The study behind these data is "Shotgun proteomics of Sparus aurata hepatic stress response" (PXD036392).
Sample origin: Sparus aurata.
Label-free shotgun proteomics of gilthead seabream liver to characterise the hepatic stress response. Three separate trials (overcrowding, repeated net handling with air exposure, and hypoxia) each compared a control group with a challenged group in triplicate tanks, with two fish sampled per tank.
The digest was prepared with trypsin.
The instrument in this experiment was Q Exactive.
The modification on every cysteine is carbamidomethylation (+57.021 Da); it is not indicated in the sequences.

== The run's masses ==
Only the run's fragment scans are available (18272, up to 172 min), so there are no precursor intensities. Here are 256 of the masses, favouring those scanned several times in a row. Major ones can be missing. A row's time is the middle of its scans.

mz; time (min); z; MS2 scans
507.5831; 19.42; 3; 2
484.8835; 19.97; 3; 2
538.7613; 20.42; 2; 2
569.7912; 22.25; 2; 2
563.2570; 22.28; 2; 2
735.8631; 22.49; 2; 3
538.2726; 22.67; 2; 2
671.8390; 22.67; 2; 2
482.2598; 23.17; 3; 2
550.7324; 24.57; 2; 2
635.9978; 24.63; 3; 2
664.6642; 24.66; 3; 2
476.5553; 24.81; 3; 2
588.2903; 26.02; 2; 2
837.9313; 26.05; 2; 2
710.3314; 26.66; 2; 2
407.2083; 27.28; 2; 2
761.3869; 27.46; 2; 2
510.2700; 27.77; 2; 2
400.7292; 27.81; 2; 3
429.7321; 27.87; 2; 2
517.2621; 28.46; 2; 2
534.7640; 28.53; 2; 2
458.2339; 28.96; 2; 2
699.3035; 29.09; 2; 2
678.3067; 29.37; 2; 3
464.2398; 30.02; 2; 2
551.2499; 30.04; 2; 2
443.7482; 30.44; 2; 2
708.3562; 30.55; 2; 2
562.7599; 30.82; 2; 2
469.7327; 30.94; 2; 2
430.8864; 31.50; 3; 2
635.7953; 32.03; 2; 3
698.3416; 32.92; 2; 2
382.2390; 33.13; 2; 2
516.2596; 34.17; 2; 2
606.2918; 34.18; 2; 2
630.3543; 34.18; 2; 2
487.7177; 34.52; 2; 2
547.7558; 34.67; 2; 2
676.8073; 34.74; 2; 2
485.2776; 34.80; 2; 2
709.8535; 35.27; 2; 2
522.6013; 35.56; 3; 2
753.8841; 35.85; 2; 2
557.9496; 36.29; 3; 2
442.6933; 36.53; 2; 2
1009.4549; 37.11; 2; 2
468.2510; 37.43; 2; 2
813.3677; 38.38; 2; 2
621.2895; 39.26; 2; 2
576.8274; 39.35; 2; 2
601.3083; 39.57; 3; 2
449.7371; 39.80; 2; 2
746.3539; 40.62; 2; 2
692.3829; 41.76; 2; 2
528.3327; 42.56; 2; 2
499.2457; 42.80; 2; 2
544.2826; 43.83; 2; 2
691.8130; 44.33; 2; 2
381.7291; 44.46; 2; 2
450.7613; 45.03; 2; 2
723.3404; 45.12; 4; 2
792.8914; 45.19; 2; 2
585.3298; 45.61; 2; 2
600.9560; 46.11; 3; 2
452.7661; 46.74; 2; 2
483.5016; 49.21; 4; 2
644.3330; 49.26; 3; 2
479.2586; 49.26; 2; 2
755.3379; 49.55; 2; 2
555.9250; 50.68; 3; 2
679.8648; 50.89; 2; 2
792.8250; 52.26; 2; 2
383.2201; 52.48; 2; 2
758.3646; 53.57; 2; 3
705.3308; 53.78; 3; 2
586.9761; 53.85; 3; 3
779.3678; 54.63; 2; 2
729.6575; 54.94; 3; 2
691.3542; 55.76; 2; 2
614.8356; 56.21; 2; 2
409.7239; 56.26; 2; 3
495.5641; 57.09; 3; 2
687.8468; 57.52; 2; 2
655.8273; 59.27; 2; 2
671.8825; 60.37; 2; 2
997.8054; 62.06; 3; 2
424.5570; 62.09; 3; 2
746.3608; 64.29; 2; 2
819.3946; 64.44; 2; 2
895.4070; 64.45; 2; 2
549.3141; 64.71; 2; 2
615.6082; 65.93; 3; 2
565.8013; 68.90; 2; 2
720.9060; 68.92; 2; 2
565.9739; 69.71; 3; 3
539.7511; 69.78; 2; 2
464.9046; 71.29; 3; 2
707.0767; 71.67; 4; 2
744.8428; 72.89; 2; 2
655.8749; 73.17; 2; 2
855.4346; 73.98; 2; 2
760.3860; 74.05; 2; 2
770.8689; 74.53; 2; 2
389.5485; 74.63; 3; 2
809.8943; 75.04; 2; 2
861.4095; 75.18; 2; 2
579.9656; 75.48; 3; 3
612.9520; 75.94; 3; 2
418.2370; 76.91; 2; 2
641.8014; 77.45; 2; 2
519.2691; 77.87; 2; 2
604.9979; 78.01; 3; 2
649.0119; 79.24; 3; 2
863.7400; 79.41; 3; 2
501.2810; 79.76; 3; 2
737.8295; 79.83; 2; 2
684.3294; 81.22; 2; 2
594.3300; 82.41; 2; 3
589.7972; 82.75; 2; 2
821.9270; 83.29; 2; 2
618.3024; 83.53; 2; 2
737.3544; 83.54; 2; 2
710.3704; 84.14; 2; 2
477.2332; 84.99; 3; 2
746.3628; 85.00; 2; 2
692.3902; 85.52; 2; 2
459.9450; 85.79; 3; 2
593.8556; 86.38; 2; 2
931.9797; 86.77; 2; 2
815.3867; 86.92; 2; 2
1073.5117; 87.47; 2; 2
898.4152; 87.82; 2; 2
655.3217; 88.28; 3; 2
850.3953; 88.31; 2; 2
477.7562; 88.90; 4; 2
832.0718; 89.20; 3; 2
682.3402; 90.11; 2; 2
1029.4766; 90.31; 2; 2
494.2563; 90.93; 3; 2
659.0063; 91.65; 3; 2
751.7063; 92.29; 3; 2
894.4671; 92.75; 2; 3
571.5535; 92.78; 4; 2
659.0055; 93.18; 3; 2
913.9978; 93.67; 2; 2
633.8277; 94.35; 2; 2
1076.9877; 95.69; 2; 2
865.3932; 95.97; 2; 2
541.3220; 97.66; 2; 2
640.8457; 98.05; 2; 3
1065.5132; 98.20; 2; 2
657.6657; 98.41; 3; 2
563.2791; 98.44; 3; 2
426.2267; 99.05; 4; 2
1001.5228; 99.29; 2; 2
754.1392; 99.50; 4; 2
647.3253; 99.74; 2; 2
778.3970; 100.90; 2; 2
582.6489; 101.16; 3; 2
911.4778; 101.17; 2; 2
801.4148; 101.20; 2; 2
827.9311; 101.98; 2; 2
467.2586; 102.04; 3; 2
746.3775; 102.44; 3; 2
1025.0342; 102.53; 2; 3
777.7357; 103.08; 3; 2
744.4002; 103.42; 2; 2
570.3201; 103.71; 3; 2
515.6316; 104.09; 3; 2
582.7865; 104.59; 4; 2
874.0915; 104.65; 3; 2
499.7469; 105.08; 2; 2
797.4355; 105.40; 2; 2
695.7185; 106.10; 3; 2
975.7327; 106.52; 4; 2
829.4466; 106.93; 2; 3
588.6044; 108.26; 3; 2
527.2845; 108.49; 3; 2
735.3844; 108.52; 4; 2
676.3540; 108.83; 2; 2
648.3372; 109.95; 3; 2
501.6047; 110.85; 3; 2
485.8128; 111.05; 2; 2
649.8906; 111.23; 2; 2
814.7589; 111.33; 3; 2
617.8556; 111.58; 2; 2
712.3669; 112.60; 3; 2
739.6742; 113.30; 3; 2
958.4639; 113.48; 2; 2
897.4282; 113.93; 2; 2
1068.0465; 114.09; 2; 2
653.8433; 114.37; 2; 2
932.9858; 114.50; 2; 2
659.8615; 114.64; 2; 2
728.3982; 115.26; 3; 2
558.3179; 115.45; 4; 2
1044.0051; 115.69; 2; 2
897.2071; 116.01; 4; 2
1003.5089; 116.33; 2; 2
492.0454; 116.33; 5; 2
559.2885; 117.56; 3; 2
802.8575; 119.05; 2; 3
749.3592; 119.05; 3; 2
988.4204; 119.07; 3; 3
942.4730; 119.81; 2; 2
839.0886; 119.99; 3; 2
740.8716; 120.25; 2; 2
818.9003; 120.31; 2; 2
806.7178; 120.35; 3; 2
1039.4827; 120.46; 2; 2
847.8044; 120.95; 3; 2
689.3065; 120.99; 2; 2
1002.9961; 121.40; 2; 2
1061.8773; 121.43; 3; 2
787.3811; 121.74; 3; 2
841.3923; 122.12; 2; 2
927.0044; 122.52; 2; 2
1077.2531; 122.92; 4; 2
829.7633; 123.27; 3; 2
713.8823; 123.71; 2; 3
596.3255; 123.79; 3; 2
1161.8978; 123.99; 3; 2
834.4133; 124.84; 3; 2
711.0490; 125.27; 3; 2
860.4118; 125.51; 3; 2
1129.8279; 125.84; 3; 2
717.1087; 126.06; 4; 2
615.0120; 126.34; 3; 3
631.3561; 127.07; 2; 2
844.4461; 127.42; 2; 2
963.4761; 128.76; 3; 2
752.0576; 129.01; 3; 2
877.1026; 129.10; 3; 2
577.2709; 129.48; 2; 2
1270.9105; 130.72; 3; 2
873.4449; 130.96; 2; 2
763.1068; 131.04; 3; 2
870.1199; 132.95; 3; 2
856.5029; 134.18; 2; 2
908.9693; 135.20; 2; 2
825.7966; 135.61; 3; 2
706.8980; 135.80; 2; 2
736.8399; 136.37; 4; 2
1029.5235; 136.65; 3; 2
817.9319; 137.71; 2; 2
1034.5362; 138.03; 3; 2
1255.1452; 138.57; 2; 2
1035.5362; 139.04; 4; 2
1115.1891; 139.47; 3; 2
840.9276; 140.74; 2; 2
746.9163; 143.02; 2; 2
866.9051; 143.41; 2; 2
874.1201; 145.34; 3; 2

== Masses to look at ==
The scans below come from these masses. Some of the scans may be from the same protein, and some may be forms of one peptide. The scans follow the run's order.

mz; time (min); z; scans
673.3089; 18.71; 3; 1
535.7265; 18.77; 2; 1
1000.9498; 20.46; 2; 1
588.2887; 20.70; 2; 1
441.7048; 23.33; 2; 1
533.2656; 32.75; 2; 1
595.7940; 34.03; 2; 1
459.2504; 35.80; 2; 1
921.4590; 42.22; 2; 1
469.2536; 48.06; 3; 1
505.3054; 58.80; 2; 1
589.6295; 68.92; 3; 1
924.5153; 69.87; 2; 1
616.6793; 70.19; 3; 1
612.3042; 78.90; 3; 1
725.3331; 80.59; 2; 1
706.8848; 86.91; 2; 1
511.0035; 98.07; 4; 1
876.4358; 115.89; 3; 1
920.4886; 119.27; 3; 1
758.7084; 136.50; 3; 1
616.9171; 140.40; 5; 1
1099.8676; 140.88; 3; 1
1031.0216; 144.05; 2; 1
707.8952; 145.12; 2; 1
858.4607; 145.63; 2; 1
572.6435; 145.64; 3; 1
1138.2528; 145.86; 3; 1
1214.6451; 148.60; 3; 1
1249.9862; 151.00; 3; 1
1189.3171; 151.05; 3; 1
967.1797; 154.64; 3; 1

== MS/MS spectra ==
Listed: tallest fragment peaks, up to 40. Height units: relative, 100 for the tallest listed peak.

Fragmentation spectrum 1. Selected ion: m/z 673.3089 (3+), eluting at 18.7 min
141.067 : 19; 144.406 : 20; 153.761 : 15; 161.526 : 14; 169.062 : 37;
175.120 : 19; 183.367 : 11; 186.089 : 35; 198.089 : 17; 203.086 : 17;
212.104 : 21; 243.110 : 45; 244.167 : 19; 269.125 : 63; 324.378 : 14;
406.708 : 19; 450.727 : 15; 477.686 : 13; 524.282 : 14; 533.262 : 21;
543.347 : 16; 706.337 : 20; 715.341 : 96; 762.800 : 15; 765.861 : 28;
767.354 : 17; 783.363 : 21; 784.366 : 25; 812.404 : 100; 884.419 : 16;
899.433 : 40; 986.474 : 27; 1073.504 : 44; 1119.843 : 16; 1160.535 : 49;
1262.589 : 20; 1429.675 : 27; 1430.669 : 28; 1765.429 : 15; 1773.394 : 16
What each peak is:
  175.120 y1+ +R
  715.341 y6+
  812.404 y7+ +P
  406.708 y7++
  899.433 y8+ +S
  986.474 y9+ +S
  1073.504 y10+ +S
  1160.535 y11+ +S
  1429.675 y14+ +PAT
  765.861 y15++ +T
  186.089 b2+ +AN
  243.110 b3+ +G
  706.337 y14-H2O++
  169.062 b2-NH3+
  1430.669 y14+ 13C
Candidates:
#1 ANGASSTPATSSSSPSSQTHR (99%)
Source protein: Perilipin (PLIN2, A0A671YVB0)

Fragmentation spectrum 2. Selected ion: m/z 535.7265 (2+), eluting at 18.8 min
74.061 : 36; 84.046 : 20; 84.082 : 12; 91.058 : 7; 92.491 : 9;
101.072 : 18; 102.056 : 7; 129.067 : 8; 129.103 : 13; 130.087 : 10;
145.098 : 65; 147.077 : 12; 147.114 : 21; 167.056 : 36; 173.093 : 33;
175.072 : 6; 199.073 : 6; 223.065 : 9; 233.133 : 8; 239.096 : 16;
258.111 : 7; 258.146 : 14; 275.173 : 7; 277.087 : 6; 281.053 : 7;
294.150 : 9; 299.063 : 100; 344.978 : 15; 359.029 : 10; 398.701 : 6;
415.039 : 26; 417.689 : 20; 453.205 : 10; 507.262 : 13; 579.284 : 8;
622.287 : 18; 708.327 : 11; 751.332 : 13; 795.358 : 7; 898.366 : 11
What each peak is:
  147.114 y1+ +K
  275.173 y2+ +Q
  507.262 y4+ +TM
  622.287 y5+ +D
  751.332 y6+ +E
  898.366 y7+ +M[Oxidation]
  173.093 b2+ +TA
  129.103 y1-H2O+
  130.087 y1-NH3+
  258.146 y2-NH3+
  74.061 a1+
  145.098 a2+
  84.046 imm E-H2O
  84.082 imm K-NH3
  101.072 imm Q
  102.056 imm E
Candidates:
#1 TAM[Oxidation]EDTMQK (99%)
Source protein: UMP-CMP kinase (CMPK1, A0A671WXY1)

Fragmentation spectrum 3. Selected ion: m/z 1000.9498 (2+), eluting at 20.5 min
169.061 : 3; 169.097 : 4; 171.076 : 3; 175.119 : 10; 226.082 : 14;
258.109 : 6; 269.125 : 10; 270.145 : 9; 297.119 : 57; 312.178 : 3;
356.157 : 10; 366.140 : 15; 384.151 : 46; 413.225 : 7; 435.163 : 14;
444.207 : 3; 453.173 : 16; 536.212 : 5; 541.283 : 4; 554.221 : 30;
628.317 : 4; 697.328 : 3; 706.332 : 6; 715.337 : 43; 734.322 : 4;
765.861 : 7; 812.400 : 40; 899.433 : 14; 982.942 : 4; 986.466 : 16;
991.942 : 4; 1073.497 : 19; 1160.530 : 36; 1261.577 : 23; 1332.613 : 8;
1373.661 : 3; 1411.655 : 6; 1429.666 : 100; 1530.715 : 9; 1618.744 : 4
Against scan 1, the neutral mass is about 17.02 Da lighter. Recurring here: scan 1's y1+, y7+, y8+, y9+, y10+, y11+, y14+ and y15++.
What each peak is:
  175.119 y1+ +R
  312.178 y2+ +H
  413.225 y3+ +T
  541.283 y4+ +Q
  628.317 y5+ +S
  812.400 y7+ +PS
  899.433 y8+ +S
  986.466 y9+ +S
  1073.497 y10+ +S
  1160.530 y11+ +S
  1261.577 y12+ +T
  1332.613 y13+ +A
  1429.666 y14+ +P
  1530.715 y15+ +T
  765.861 y15++
  169.061 b2+ +AN[Ammonia-loss]
  226.082 b3+ +G
  297.119 b4+ +A
  384.151 b5+ +S
  1411.655 y14-H2O+
  706.332 y14-H2O++
  366.140 b5-H2O+
  453.173 b6-H2O+
  554.221 b7-H2O+
  269.125 a4+
  356.157 a5+
  991.942 prec-H2O++
  169.097 PA internal
  270.145 TPA internal
  444.207 PATSS internal
Candidates:
#1 AN[Ammonia-loss]GASSTPATSSSSPSSQTHR (70%)
Source protein: Perilipin (PLIN2, A0A671YVB0), if the peptide is right

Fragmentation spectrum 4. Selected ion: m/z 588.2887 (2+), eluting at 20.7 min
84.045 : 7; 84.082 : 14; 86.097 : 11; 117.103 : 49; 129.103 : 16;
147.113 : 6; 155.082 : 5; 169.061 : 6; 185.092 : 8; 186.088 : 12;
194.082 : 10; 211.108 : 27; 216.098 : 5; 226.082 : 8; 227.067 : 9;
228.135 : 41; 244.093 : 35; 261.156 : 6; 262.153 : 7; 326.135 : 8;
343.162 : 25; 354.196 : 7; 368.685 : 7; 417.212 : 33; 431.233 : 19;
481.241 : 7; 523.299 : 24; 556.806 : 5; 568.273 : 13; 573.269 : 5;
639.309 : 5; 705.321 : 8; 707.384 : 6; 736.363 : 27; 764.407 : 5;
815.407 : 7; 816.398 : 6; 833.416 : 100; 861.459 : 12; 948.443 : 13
What each peak is:
  147.113 y1+ +K
  261.156 y2+ +N
  481.241 y4+ +GY
  568.273 y5+ +S
  639.309 y6+ +A
  736.363 y7+ +P
  368.685 y7++
  833.416 y8+ +P
  417.212 y8++
  948.443 y9+ +D
  228.135 b2+ +VQ
  343.162 b3+ +D
  129.103 y1-H2O+
  815.407 y8-H2O+
  211.108 b2-NH3+
  326.135 b3-NH3+
  216.098 ASG internal
  244.093 QD internal
  573.269 PPASGY internal
  84.045 imm Q-NH3
  84.082 imm K-NH3
Candidates:
#1 VQDPPASGYNK (99%)
Source protein: Transferrin receptor protein 1 (LOC115573414, A0A671UQF5)

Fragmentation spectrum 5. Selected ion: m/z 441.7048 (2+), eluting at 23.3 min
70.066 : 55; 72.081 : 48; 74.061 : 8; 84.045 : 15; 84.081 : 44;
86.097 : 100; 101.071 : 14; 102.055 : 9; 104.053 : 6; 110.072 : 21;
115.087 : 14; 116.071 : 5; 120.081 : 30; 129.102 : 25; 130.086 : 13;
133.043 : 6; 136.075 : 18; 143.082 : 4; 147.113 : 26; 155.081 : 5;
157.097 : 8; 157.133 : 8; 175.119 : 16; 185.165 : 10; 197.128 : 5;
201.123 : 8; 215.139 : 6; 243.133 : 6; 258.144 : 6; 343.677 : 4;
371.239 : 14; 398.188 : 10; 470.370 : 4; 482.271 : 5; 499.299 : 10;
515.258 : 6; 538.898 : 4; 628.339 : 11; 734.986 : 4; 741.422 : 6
What each peak is: no ion series assigned
Candidates: no confident match

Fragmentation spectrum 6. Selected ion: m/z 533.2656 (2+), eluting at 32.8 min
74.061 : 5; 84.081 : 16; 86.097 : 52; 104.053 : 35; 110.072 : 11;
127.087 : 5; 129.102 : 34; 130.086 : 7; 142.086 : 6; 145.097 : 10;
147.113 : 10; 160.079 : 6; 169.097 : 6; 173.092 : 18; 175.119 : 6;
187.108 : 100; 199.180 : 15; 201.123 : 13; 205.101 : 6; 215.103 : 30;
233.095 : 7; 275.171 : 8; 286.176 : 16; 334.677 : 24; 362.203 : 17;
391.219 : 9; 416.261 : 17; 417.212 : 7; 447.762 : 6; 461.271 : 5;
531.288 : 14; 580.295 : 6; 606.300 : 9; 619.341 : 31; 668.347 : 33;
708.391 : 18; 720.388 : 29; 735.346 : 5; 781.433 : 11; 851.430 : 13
What each peak is:
  147.113 y1+ +K
  275.171 y3+ +GA
  362.203 y4+ +S
  461.271 y5+ +V
  619.341 y7+ +GT
  720.388 y8+ +T
  851.430 y9+ +M
  215.103 b2+ +DV
  129.102 y1-H2O+
  130.086 y1-NH3+
  201.123 y2-NH3+
  417.212 y9-H2O++
  187.108 a2+
  205.101 MT-CO internal
  233.095 MT internal
  74.061 imm T
  84.081 imm K-NH3
  104.053 imm M
Candidates:
#1 DVMTGTVSGAK (99%)
Source protein: Perilipin (PLIN2, A0A671YVB0)
Looks chimeric with: TALIHDGLAR/2 at m/z 533.80, with b2+ 173.092, y1+ 175.119, b3+ 286.176, y4+ 416.261, y5+ 531.288, y6+ 668.347, y7+ 781.433

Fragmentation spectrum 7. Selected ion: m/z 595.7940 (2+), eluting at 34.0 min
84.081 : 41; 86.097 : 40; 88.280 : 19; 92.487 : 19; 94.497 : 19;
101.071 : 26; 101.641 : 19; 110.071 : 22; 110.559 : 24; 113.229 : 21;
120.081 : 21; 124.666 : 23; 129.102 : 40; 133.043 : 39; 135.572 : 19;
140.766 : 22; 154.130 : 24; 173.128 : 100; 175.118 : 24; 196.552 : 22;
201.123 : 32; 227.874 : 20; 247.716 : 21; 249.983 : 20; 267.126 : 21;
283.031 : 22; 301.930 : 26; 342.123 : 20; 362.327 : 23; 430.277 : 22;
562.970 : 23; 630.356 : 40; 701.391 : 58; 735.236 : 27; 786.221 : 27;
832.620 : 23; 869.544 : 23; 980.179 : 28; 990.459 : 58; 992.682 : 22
What each peak is:
  175.118 y1+ +R
  430.277 y4+ +VGV
  630.356 y6+ +AE
  701.391 y7+ +A
  990.459 y9+ +CE
  201.123 b2+ +TV
  173.128 a2+
  133.043 imm C(cam)
Candidates:
#1 TVCEAAEVGVR (99%)
Source protein: Perilipin (PLIN2, A0A671YVB0)

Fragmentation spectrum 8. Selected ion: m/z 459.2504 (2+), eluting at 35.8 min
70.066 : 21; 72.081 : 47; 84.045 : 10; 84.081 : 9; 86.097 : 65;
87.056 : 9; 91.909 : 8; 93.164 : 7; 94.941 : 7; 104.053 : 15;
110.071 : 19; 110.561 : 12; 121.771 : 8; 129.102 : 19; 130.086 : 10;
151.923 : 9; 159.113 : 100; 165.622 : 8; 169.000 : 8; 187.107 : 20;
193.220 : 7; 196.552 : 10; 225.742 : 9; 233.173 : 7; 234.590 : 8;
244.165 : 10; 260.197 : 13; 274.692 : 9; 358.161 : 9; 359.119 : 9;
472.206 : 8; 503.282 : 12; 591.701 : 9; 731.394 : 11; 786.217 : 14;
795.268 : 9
What each peak is:
  260.197 y2+ +IK
  503.282 y4+ +EN
  731.394 y6+ +ID
  187.107 b2+ +SV
  129.102 y1-H2O+
  130.086 y1-NH3+
  159.113 a2+
  358.161 IDE internal
  359.119 DEN internal
  472.206 IDEN internal
  72.081 imm V
  84.045 imm E-H2O
  84.081 imm K-NH3
  86.097 imm L/I
  87.056 imm N
Candidates:
#1 SVIDENIK (90%)
Source protein: acetyl-CoA carboxylase (ACACA, A0A671USZ3)

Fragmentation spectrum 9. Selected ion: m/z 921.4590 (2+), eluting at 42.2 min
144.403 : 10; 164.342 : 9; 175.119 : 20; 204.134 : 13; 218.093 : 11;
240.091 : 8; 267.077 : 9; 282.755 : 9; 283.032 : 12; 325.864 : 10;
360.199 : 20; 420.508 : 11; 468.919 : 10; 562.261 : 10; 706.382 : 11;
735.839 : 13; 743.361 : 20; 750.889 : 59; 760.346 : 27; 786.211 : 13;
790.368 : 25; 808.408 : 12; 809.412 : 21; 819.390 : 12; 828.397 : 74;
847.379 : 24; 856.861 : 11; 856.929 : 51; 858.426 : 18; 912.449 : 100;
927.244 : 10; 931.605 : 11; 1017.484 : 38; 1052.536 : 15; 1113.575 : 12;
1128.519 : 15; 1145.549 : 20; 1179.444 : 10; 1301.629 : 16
What each peak is: no ion series assigned
Candidates: no confident match

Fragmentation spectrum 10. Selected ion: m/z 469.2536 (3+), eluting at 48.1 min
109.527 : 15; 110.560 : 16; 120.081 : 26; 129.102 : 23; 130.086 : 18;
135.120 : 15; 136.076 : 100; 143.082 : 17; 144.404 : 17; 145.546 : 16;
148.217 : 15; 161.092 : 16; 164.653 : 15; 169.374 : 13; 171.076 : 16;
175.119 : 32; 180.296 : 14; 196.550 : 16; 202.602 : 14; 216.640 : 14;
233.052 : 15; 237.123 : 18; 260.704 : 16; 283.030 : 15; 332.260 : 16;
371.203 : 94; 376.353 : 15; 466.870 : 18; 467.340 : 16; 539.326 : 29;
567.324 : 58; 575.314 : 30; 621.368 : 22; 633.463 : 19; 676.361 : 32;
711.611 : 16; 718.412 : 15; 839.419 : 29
What each peak is:
  175.119 y1+ +R
  575.314 y5+
  676.361 y6+ +T
  839.419 y7+ +Y
  371.203 b3+ +RVD
  567.324 b5+ +PV
  120.081 b2-NH3++
  539.326 a5+
  136.076 imm Y
Candidates:
#1 RVDPVYTSLAER (90%)
Source protein: acetyl-CoA carboxylase (ACACA, A0A671USZ3)

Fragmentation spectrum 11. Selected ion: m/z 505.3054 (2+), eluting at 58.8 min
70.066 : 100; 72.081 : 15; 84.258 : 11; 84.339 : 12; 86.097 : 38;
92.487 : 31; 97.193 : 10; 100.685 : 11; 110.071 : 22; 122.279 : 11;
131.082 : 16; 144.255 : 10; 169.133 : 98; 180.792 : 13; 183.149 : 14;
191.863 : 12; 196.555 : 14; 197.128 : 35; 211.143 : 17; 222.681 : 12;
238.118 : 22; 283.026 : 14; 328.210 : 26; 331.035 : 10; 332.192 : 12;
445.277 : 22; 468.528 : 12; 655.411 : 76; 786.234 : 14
What each peak is:
  332.192 y3+ +NAK
  445.277 y4+ +L
  655.411 y6+ +PI
  328.210 y6++
  238.118 b3-H2O+
  131.082 a2+
  169.133 PV-CO internal
  183.149 PI-CO internal
  197.128 PV internal
  211.143 PI internal
  70.066 imm P
  72.081 imm V
  86.097 imm L/I
Candidates:
#1 ASPVPILNAK (90%)
Source protein: acetyl-CoA carboxylase (ACACA, A0A671USZ3)

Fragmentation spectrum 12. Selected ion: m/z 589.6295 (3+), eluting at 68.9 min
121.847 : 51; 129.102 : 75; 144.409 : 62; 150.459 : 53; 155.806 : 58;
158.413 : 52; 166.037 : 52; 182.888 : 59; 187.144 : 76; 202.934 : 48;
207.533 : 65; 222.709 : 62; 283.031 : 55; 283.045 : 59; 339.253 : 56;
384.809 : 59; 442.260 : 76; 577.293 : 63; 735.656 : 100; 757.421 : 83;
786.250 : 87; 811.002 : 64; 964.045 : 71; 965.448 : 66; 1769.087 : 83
What each peak is:
  577.293 y5+
  757.421 b7+
Candidates:
#1 KPVIGFDMGGTSTDVSR (60%)
Source protein: 5-oxoprolinase, ATP-hydrolysing (OPLAH, A0A671WEW8), if the peptide is right

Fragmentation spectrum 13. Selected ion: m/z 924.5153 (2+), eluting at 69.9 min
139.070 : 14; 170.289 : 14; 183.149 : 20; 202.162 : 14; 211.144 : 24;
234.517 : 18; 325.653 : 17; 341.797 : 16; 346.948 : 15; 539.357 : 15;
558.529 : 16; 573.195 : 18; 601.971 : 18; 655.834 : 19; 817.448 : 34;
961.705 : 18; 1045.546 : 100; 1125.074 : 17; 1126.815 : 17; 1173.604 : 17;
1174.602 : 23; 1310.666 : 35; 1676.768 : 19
What each peak is:
  1045.546 y10+
  1173.604 y11+ +Q
  1310.666 y12+ +H
  655.834 y12++
  817.448 y15++ +PIL
  1174.602 y11+ 13C
Candidates:
#1 TLPILHQPSEQIVSSAK (90%)
Source protein: Perilipin (PLIN2, A0A671YVB0)

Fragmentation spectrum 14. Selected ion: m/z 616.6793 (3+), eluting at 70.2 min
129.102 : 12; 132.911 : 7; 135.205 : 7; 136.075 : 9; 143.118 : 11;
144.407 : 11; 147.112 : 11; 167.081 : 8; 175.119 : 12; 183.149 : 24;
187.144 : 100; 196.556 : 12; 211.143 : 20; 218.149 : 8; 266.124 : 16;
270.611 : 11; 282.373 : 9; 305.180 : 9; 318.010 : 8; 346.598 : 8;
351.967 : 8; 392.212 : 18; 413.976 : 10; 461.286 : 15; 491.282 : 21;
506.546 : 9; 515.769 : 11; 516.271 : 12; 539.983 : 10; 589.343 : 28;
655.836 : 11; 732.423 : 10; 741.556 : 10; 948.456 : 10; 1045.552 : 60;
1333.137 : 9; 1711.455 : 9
What each peak is:
  147.112 y1+ +K
  218.149 y2+ +A
  305.180 y3+ +S
  392.212 y4+ +S
  491.282 y5+ +V
  732.423 y7+ +QI
  1045.552 y10+ +PSE
  655.836 y12++ +HQ
  129.102 y1-H2O+
  187.144 a2+
  183.149 LP-CO internal
  211.143 LP internal
  266.124 HQ internal
  461.286 PILH internal
  589.343 PILHQ internal
Candidates:
#1 TLPILHQPSEQIVSSAK (99%)
Source protein: Perilipin (PLIN2, A0A671YVB0)

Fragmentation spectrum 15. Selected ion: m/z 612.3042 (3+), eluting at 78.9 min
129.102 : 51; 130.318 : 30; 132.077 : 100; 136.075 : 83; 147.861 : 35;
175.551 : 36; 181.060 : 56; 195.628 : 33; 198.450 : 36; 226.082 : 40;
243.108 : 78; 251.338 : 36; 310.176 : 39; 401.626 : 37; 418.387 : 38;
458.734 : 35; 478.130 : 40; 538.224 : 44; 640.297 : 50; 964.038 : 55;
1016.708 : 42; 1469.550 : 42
What each peak is:
  310.176 y2+ +YK
  640.297 y11++
  243.108 b2+ +NQ
  129.102 y1-H2O+
  226.082 b2-NH3+
  136.075 imm Y
Candidates:
#1 NQLTVAEAEHFDAVYK (60%)
Source protein: Sulfotransferase (LOC115570925, A0A671VI54), if the peptide is right

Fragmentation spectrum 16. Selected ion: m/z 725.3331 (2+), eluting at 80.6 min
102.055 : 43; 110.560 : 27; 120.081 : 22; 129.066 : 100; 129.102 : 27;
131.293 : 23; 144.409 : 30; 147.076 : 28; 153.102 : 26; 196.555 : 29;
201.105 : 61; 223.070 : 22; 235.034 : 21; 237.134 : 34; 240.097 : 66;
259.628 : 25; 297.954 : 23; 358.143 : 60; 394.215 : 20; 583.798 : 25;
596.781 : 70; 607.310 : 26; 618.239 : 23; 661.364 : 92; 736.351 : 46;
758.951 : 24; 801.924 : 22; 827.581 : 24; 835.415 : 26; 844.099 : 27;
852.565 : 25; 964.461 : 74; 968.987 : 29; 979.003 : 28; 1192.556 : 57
What each peak is:
  607.310 y5+
  736.351 y6+ +E
  835.415 y7+ +V
  964.461 y8+ +E
  1192.556 y10+ +PM
  596.781 y10++
  129.102 y1-H2O+
  240.097 b2-H2O+
  102.055 a1+
  358.143 PME internal
Candidates:
#1 EQPMEVEMESLK (90%)
Source protein: Perilipin (PLIN2, A0A671YVB0)

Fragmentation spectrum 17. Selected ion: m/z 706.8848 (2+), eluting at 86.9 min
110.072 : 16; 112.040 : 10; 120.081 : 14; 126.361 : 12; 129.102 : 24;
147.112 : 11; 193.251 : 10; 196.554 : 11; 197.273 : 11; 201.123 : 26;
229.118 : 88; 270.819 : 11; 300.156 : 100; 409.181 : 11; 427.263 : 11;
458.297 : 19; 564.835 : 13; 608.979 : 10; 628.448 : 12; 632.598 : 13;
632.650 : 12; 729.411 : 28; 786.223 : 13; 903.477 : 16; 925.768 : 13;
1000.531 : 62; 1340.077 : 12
What each peak is:
  147.112 y1+ +K
  458.297 y4+ +PLT
  729.411 y7+ +PSS
  903.477 y9+ +SS
  1000.531 y10+ +P
  229.118 b2+ +DL
  300.156 b3+ +A
  129.102 y1-H2O+
  201.123 a2+
Candidates:
#1 DLALPSSPSSPLTK (99%)
Source protein: Peptidoglycan recognition protein 6 (PGLYRP2, A0A671Y513)

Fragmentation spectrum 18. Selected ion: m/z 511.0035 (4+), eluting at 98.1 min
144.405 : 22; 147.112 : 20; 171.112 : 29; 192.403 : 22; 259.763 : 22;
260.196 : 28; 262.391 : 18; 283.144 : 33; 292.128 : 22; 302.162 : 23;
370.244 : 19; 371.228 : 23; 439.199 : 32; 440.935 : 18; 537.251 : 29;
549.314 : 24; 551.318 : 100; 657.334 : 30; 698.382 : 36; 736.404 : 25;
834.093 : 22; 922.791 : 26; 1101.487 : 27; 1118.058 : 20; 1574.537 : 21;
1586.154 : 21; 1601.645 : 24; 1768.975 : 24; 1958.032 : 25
What each peak is:
  147.112 y1+ +K
  260.196 y2+ +L
  551.318 y4+ +YQ
  698.382 y5+ +F
  657.334 b5+
  1101.487 b9+
  370.244 y3-H2O+
  371.228 y3-NH3+
  439.199 FYQ internal
Candidates:
#1 KDYHIEEGEELFYQLK (90%)
Source protein: 3-hydroxyanthranilate 3,4-dioxygenase (HAAO, A0A671V7P0)

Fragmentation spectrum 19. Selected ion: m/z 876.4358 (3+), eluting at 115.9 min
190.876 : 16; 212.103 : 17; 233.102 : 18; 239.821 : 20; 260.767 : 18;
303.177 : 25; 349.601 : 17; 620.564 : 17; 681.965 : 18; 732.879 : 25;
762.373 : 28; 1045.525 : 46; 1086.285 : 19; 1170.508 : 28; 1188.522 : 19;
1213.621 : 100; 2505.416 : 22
What each peak is:
  303.177 y3+ +GAR
  762.373 y8+
  1045.525 y11+ +PSV
  1213.621 y13+ +PA
  1188.522 b11+
  1170.508 b11-H2O+
Candidates:
#1 TPQPSQFDAESILPAPSVTGSVDGAR (60%)
Source protein: Caveolae associated protein 2a (CAVIN2, A0A671W2Q9), if the peptide is right

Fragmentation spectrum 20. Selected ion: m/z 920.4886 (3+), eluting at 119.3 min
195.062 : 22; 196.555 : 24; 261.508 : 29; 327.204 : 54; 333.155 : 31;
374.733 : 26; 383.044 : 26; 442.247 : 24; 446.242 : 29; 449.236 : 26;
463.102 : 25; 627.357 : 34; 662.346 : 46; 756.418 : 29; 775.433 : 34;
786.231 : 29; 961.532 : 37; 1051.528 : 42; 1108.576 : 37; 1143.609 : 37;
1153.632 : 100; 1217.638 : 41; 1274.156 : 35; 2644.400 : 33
What each peak is:
  449.236 y5+
  662.346 y8+ +GGV
  775.433 y9+ +I
  961.532 y11+ +SV
  1051.528 y21++
  1143.609 y23++ +AL
  1274.156 y25++ +NF
  327.204 b3+ +VLN
  333.155 NFA internal
  446.242 LNFA internal
Candidates:
#1 VLNFALSEEVRPQDTVSVIGGVAGSSK (90%)
Source protein: Aminopeptidase (NPEPPS, A0A671TTU8)

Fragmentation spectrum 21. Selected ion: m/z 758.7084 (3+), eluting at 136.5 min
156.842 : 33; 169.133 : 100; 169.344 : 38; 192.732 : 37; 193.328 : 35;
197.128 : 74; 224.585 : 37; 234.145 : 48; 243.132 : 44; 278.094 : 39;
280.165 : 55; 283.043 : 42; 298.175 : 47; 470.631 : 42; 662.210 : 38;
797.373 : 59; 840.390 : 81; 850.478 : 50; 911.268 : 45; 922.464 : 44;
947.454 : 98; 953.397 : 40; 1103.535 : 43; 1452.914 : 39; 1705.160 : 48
What each peak is:
  234.145 y2+ +SK
  850.478 y7+
  840.390 y14++
  947.454 b17++
  280.165 PVT-H2O internal
  298.175 PVT internal
Candidates:
#1 [Acetyl]-AAPVTISPEEEEELREAFSK (60%)
Source protein: Lymphocyte cytosolic protein 1 (L-plastin) (LCP1, A0A671TQQ4), if the peptide is right

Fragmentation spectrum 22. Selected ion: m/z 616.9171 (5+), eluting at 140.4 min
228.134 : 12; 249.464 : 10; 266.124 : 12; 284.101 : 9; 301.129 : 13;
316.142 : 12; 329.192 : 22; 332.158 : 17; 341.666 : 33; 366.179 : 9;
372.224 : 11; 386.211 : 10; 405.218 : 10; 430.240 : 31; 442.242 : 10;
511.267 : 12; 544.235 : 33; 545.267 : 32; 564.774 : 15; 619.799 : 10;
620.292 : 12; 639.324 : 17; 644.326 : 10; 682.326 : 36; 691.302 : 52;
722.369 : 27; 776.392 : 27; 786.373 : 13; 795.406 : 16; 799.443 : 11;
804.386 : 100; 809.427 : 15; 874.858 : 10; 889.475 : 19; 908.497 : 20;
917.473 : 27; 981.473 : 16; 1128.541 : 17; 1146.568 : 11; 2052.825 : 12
What each peak is:
  329.192 y3+ +PGR
  430.240 y4+ +T
  545.267 y5+ +D
  682.326 y6+ +H
  341.666 y6++
  795.406 y7+ +L
  981.473 y9+ +AD
  1128.541 y10+ +F
  564.774 y10++
  544.235 b4+
  691.302 b5+ +F
  804.386 b6+ +L
  917.473 b7+ +L
  619.799 y11-H2O++
  620.292 y11-NH3++
  786.373 b6-H2O+
  776.392 a6+
  889.475 a7+
  228.134 QV internal
  266.124 HQ internal
  301.129 YH internal
  366.179 DLH internal
  511.267 PIYH internal
  639.324 PIYHQ internal
Candidates:
#1 EREEFLLPIYHQVAVQFADLHDTPGR (90%)
Source protein: acetyl-CoA carboxylase (ACACA, A0A671USZ3)

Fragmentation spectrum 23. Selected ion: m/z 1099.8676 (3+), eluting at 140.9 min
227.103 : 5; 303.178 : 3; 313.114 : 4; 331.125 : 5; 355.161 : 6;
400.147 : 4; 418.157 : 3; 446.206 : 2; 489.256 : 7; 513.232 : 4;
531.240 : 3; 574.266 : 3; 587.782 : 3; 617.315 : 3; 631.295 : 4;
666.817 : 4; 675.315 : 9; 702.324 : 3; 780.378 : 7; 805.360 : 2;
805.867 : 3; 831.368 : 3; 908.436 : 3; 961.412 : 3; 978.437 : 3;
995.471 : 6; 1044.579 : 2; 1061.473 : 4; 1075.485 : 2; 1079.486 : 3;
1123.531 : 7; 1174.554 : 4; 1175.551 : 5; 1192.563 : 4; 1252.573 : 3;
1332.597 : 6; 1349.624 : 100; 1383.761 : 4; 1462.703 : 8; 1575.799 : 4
What each peak is:
  303.178 y2+ +QR
  489.256 y3+ +W
  617.315 y4+ +Q
  780.378 y5+ +Y
  908.436 y6+ +Q
  995.471 y7+ +S
  1123.531 y8+ +Q
  1252.573 y9+ +E
  1349.624 y10+ +P
  675.315 y10++
  1462.703 y11+ +I
  1575.799 y12+ +L
  446.206 b4+
  574.266 b5+ +Q
  702.324 b6+ +Q
  831.368 b7+ +E
  978.437 b8+ +F
  1079.486 b9+ +T
  1192.563 b10+ +L
  1332.597 y10-NH3+
  961.412 b8-NH3+
  1061.473 b9-H2O+
  1174.554 b10-H2O+
  1175.551 b10-NH3+
  227.103 PE internal
  331.125 SAGD internal
  355.161 PEQ internal
Candidates:
#1 VTMNQQEFTLSAGDSLLIPEQSQYQWQR (99%)
Source protein: 3-hydroxyanthranilate 3,4-dioxygenase (HAAO, A0A671V7P0)

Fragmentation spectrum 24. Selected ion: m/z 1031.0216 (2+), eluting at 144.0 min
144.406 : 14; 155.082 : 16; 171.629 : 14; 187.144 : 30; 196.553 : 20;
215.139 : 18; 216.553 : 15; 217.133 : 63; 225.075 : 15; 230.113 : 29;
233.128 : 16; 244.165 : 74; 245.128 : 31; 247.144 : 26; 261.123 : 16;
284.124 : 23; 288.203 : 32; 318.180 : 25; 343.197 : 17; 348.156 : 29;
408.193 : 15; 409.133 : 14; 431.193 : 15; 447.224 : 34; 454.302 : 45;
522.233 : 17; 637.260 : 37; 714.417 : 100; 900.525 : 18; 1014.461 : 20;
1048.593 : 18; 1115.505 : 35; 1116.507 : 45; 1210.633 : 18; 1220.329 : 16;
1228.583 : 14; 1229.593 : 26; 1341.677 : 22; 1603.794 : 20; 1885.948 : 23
What each peak is:
  244.165 y2+ +PK
  454.302 y4+ +PL
  714.417 y6+ +PY
  900.525 y8+ +SV
  215.139 b2+ +TL
  1014.461 b8+
  187.144 a2+
  408.193 PFY internal
  447.224 SVPY internal
  522.233 PFYN internal
  637.260 PFYND internal
Candidates:
#1 TLPFYNDYFSVPYPLPK (90%)
Source protein: Aminopeptidase (NPEPPS, A0A671TTU8)

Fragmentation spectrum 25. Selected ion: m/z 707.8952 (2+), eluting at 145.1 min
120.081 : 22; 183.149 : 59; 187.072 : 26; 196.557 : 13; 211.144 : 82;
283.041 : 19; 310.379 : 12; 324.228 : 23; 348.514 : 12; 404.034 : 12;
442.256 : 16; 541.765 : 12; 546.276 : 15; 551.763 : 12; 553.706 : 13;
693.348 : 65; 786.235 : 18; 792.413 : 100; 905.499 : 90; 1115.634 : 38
What each peak is:
  546.276 y4+
  693.348 y5+ +F
  792.413 y6+ +V
  905.499 y7+ +I
  1115.634 y9+ +PL
  187.072 b2+ +EG
  183.149 LP-CO internal
  211.144 LP internal
  324.228 LPL internal
  120.081 imm F
Candidates:
#1 EGLPLIVFANWR (99%)
Source protein: acetyl-CoA carboxylase (ACACA, A0A671USZ3)

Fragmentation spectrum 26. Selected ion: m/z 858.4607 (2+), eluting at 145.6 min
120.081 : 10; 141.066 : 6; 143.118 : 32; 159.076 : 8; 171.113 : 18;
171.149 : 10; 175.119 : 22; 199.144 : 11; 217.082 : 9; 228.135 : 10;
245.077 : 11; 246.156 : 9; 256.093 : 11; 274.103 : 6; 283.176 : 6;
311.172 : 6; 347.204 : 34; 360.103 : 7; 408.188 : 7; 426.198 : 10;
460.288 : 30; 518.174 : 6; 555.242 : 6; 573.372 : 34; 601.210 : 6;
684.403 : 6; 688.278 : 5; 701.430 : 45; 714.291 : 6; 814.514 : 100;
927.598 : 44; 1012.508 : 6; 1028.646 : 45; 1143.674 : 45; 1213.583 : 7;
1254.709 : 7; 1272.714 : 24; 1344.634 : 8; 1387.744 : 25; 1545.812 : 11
What each peak is:
  175.119 y1+ +R
  246.156 y2+ +A
  347.204 y3+ +T
  460.288 y4+ +L
  573.372 y5+ +L
  701.430 y6+ +Q
  814.514 y7+ +L
  927.598 y8+ +I
  1028.646 y9+ +T
  1143.674 y10+ +D
  1272.714 y11+ +E
  1387.744 y12+ +D
  1545.812 y14+ +GT
  171.113 b2+ +GL
  228.135 b3+ +G
  688.278 b7+
  684.403 y6-NH3+
  1254.709 y11-H2O+
  311.172 b4-H2O+
  426.198 b5-H2O+
  555.242 b6-H2O+
  143.118 a2+
  141.066 GT-H2O internal
  159.076 GT internal
  217.082 TD internal
  245.077 DE internal
  256.093 GTD-H2O internal
  274.103 GTD internal
  360.103 DED internal
Candidates:
#1 GLGTDEDTILQLLTAR (99%)
Source protein: Annexin (ANXA5, A0A671YXJ0)

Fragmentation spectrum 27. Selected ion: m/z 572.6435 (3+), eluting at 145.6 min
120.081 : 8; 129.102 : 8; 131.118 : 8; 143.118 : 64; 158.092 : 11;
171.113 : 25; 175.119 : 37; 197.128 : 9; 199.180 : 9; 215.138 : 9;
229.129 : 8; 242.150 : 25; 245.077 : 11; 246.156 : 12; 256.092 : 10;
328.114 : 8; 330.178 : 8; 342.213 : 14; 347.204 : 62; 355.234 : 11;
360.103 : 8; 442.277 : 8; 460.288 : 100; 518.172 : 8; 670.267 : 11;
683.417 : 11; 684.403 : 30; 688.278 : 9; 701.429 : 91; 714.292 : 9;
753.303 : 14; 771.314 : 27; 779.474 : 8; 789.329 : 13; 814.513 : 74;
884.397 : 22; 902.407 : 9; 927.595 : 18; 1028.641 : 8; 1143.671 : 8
Same neutral mass as scan 26, in a different charge state and at about the same time. Shared peaks include that scan's y2+, y3+, y4+, y6+, y7+, y8+, y9+ and y10+.
What each peak is:
  175.119 y1+ +R
  246.156 y2+ +A
  347.204 y3+ +T
  460.288 y4+ +L
  701.429 y6+ +QL
  814.513 y7+ +L
  927.595 y8+ +I
  1028.641 y9+ +T
  1143.671 y10+ +D
  171.113 b2+ +GL
  688.278 b7+
  789.329 b8+ +T
  902.407 b9+ +I
  158.092 y1-NH3+
  229.129 y2-NH3+
  330.178 y3-NH3+
  442.277 y4-H2O+
  683.417 y6-H2O+
  684.403 y6-NH3+
  342.213 y6-H2O++
  670.267 b7-H2O+
  771.314 b8-H2O+
  884.397 b9-H2O+
  143.118 a2+
  197.128 TI-H2O internal
  215.138 TI internal
  242.150 LQ internal
  245.077 DE internal
  355.234 ILQ internal
  360.103 DED internal
Candidates:
#1 GLGTDEDTILQLLTAR (99%)
Source protein: Annexin (ANXA5, A0A671YXJ0)

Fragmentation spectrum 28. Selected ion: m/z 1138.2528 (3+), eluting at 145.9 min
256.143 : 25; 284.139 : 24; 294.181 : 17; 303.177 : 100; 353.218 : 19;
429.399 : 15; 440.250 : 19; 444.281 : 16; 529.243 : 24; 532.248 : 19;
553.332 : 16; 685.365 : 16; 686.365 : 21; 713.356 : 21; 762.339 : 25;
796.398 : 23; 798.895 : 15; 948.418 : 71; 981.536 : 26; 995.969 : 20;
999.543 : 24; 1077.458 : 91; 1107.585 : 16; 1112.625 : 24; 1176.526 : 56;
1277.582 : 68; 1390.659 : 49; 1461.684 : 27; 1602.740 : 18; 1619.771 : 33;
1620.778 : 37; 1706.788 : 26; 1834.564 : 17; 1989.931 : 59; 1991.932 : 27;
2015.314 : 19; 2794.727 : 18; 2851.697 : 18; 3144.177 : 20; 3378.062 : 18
What each peak is:
  303.177 y2+ +QR
  532.248 y4+ +ND
  762.339 y6+ +TE
  948.418 y7+ +W
  1077.458 y8+ +E
  1176.526 y9+ +V
  1277.582 y10+ +T
  1390.659 y11+ +L
  1461.684 y12+ +A
  1619.771 y14+ +GT
  1706.788 y15+ +S
  1989.931 y17+ +PW
  999.543 b11+
  1112.625 b12+ +I
  1602.740 y14-NH3+
  553.332 b6-H2O+
  981.536 b11-H2O+
  256.143 PW-CO internal
  284.139 PW internal
  529.243 PWSGT internal
  1620.778 y14+ 13C
Candidates:
#1 IASSIVAQTAGIPTLPWSGTALTVEWTENDQR (90%)
Source protein: acetyl-CoA carboxylase (ACACA, A0A671USZ3)

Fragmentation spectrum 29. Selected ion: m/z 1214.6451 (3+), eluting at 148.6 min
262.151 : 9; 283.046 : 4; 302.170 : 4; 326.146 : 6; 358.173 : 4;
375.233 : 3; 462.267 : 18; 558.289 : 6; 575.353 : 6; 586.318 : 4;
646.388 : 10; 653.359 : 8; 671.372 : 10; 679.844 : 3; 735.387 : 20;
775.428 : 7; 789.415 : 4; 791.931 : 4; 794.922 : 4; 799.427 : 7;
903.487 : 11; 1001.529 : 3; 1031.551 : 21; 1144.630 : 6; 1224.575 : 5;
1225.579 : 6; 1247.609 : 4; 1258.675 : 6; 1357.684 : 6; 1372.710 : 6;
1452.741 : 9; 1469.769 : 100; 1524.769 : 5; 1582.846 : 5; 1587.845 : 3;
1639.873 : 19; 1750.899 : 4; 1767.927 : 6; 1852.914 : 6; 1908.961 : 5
What each peak is:
  262.151 y2+ +SR
  375.233 y3+ +L
  462.267 y4+ +S
  575.353 y5+ +L
  646.388 y6+ +A
  775.428 y7+ +E
  903.487 y8+ +Q
  1031.551 y9+ +Q
  1144.630 y10+ +I
  1258.675 y11+ +N
  1372.710 y12+ +N
  1469.769 y13+ +P
  735.387 y13++
  1582.846 y14+ +L
  791.931 y14++
  1639.873 y15+ +G
  1767.927 y16+ +Q
  302.170 b3+ +SLT
  558.289 b5+ +QQ
  671.372 b6+ +L
  799.427 b7+ +Q
  1001.529 b9+ +TT
  1587.845 b14+
  1452.741 y13-NH3+
  1750.899 y16-NH3+
  653.359 b6-H2O+
  1357.684 b12-H2O+
  326.146 PNN internal
  358.173 TQQ internal
Candidates:
#1 SLTQQLQTTCLTLVSSLQGLPNNIQQEALSLSR (99%)
Source protein: Perilipin (PLIN2, A0A671YVB0)

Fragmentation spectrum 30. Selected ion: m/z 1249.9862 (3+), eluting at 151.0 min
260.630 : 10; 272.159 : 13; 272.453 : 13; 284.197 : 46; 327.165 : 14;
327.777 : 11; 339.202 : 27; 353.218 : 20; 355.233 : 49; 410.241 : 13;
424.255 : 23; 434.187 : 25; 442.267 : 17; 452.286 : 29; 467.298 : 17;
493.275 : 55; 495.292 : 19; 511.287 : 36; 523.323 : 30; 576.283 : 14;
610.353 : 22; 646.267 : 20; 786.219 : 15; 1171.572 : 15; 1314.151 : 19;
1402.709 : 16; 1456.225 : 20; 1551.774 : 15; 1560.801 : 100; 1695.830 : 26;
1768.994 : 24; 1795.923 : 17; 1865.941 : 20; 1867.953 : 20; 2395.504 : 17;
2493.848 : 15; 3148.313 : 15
What each peak is:
  434.187 y4+
  646.267 y6+ +PD
  1171.572 y10+
  1695.830 y14+
  1865.941 y16+ +AV
  1560.801 y30++
  284.197 b3+ +AVI
  355.233 b4+ +A
  442.267 b5+ +S
  1551.774 y30-H2O++
  424.255 b5-H2O+
  511.287 b6-H2O+
  610.353 b7-H2O+
  272.159 IAS internal
  495.292 PLGGGL internal
Candidates:
#1 AVIASSVPLGGGLSSSASLEVAVYTFLQQLRPDDGDK (90%)
Source protein: Galactokinase (galk1, A0A671VEI1)

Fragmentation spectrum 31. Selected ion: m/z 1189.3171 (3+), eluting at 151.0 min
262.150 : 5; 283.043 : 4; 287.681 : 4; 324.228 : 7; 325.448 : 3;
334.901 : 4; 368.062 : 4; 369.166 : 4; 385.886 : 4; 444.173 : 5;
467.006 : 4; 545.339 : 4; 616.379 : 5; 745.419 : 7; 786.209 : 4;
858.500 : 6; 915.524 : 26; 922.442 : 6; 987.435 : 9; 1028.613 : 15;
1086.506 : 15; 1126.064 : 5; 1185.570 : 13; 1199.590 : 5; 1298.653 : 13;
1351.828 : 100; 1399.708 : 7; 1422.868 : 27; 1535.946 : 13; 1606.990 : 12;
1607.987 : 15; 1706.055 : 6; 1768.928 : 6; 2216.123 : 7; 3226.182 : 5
What each peak is:
  262.150 y2+ +SR
  545.339 y5+ +GLL
  616.379 y6+ +A
  745.419 y7+ +E
  858.500 y8+ +I
  915.524 y9+ +G
  1028.613 y10+ +L
  1351.828 y13+ +PLL
  1422.868 y14+ +A
  1535.946 y15+ +L
  1606.990 y16+ +A
  1706.055 y17+ +V
  987.435 b9+
  1086.506 b10+ +V
  1185.570 b11+ +V
  1298.653 b12+ +L
  1399.708 b13+ +T
  324.228 PLL internal
  1607.987 y16+ 13C
Candidates:
#1 VTEDAREEGVVLTSDGTTVALAPLLLGIEAGLLSR (99%)
Source protein: Peptidoglycan recognition protein 6 (PGLYRP2, A0A671Y513)

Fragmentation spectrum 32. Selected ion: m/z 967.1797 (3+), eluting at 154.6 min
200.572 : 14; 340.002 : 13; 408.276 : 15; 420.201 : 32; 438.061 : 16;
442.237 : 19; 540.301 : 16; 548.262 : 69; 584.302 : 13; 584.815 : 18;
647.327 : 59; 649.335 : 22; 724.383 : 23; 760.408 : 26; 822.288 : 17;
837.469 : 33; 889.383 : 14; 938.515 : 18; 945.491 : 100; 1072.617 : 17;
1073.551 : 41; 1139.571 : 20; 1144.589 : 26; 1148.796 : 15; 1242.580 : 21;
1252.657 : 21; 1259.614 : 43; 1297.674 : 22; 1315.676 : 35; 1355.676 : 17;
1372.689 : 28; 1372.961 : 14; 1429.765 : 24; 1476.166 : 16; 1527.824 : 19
What each peak is:
  420.201 y3+ +MNR
  548.262 y4+ +Q
  647.327 y5+ +V
  760.408 y6+ +L
  945.491 y8+ +GQ
  1073.551 y9+ +Q
  1144.589 y10+ +A
  1259.614 y11+ +D
  1372.689 y12+ +L
  724.383 b7+
  837.469 b8+ +L
  938.515 b9+ +T
  1315.676 b12+ +FTE
  1527.824 b14+ +LV
  1242.580 y11-NH3+
  1355.676 y12-NH3+
  1297.674 b12-H2O+
  540.301 PSELL internal
Candidates:
#1 SPLPSELLTFTELVLDAQGQLVQMNR (99%)
Source protein: acetyl-CoA carboxylase (ACACA, A0A671USZ3)

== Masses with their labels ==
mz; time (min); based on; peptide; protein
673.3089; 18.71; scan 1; ANGASSTPATSSSSPSSQTHR; PLIN2
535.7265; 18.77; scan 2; TAM[Oxidation]EDTMQK; CMPK1
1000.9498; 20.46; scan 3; AN[Ammonia-loss]GASSTPATSSSSPSSQTHR (uncertain); PLIN2, if the peptide is right
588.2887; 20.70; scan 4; VQDPPASGYNK; Transferrin receptor protein 1 (A0A671UQF5)
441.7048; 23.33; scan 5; unassigned; -
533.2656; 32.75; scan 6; DVMTGTVSGAK; PLIN2
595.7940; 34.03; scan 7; TVCEAAEVGVR; PLIN2
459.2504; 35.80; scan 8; SVIDENIK; ACACA
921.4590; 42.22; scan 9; unassigned; -
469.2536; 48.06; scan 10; RVDPVYTSLAER; ACACA
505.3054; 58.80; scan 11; ASPVPILNAK; ACACA
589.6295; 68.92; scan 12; KPVIGFDMGGTSTDVSR (uncertain); OPLAH, if the peptide is right
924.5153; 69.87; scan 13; TLPILHQPSEQIVSSAK; PLIN2
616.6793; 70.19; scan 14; TLPILHQPSEQIVSSAK; PLIN2
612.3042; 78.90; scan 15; NQLTVAEAEHFDAVYK (uncertain); Sulfotransferase (A0A671VI54), if the peptide is right
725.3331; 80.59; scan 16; EQPMEVEMESLK; PLIN2
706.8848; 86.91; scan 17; DLALPSSPSSPLTK; PGLYRP2
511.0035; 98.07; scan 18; KDYHIEEGEELFYQLK; HAAO
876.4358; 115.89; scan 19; TPQPSQFDAESILPAPSVTGSVDGAR (uncertain); CAVIN2, if the peptide is right
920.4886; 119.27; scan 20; VLNFALSEEVRPQDTVSVIGGVAGSSK; NPEPPS
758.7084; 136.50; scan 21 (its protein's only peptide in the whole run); [Acetyl]-AAPVTISPEEEEELREAFSK (uncertain); LCP1, if the peptide is right (rests on one peptide)
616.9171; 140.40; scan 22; EREEFLLPIYHQVAVQFADLHDTPGR; ACACA
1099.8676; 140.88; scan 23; VTMNQQEFTLSAGDSLLIPEQSQYQWQR; HAAO
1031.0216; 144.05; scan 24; TLPFYNDYFSVPYPLPK; NPEPPS
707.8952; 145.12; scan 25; EGLPLIVFANWR; ACACA
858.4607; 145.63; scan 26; GLGTDEDTILQLLTAR; ANXA5
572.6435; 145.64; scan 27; GLGTDEDTILQLLTAR; ANXA5
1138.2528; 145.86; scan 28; IASSIVAQTAGIPTLPWSGTALTVEWTENDQR; ACACA
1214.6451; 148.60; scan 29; SLTQQLQTTCLTLVSSLQGLPNNIQQEALSLSR; PLIN2
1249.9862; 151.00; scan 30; AVIASSVPLGGGLSSSASLEVAVYTFLQQLRPDDGDK; galk1
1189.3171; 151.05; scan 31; VTEDAREEGVVLTSDGTTVALAPLLLGIEAGLLSR; PGLYRP2
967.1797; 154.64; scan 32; SPLPSELLTFTELVLDAQGQLVQMNR; ACACA

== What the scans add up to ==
- Scans 1, 6, 7, 13, 14, 16 and 29: 6 peptides of Perilipin (PLIN2, A0A671YVB0). These scans cover residues 45-55, 93-109, 117-127, 309-341 and 411-443 of its 447 residues. Scan 3 may belong here too.
- Scans 8, 10, 11, 22, 25, 28 and 32: 7 peptides of acetyl-CoA carboxylase (ACACA, A0A671USZ3). These scans cover residues 233-264, 1602-1627, 1884-1893, 2013-2024, 2116-2127, 2147-2172 and 2263-2270 of its 2324 residues.
- Scans 17 and 31: 2 peptides of Peptidoglycan recognition protein 6 (PGLYRP2, A0A671Y513). These scans cover residues 93-127 and 144-157 of its 478 residues.
- Scans 18 and 23: 2 peptides of 3-hydroxyanthranilate 3,4-dioxygenase (HAAO, A0A671V7P0). These scans cover residues 47-62 and 242-269 of its 287 residues.
- Scans 20 and 24: 2 peptides of Aminopeptidase (NPEPPS, A0A671TTU8). These scans cover residues 310-326 and 817-843 of its 939 residues.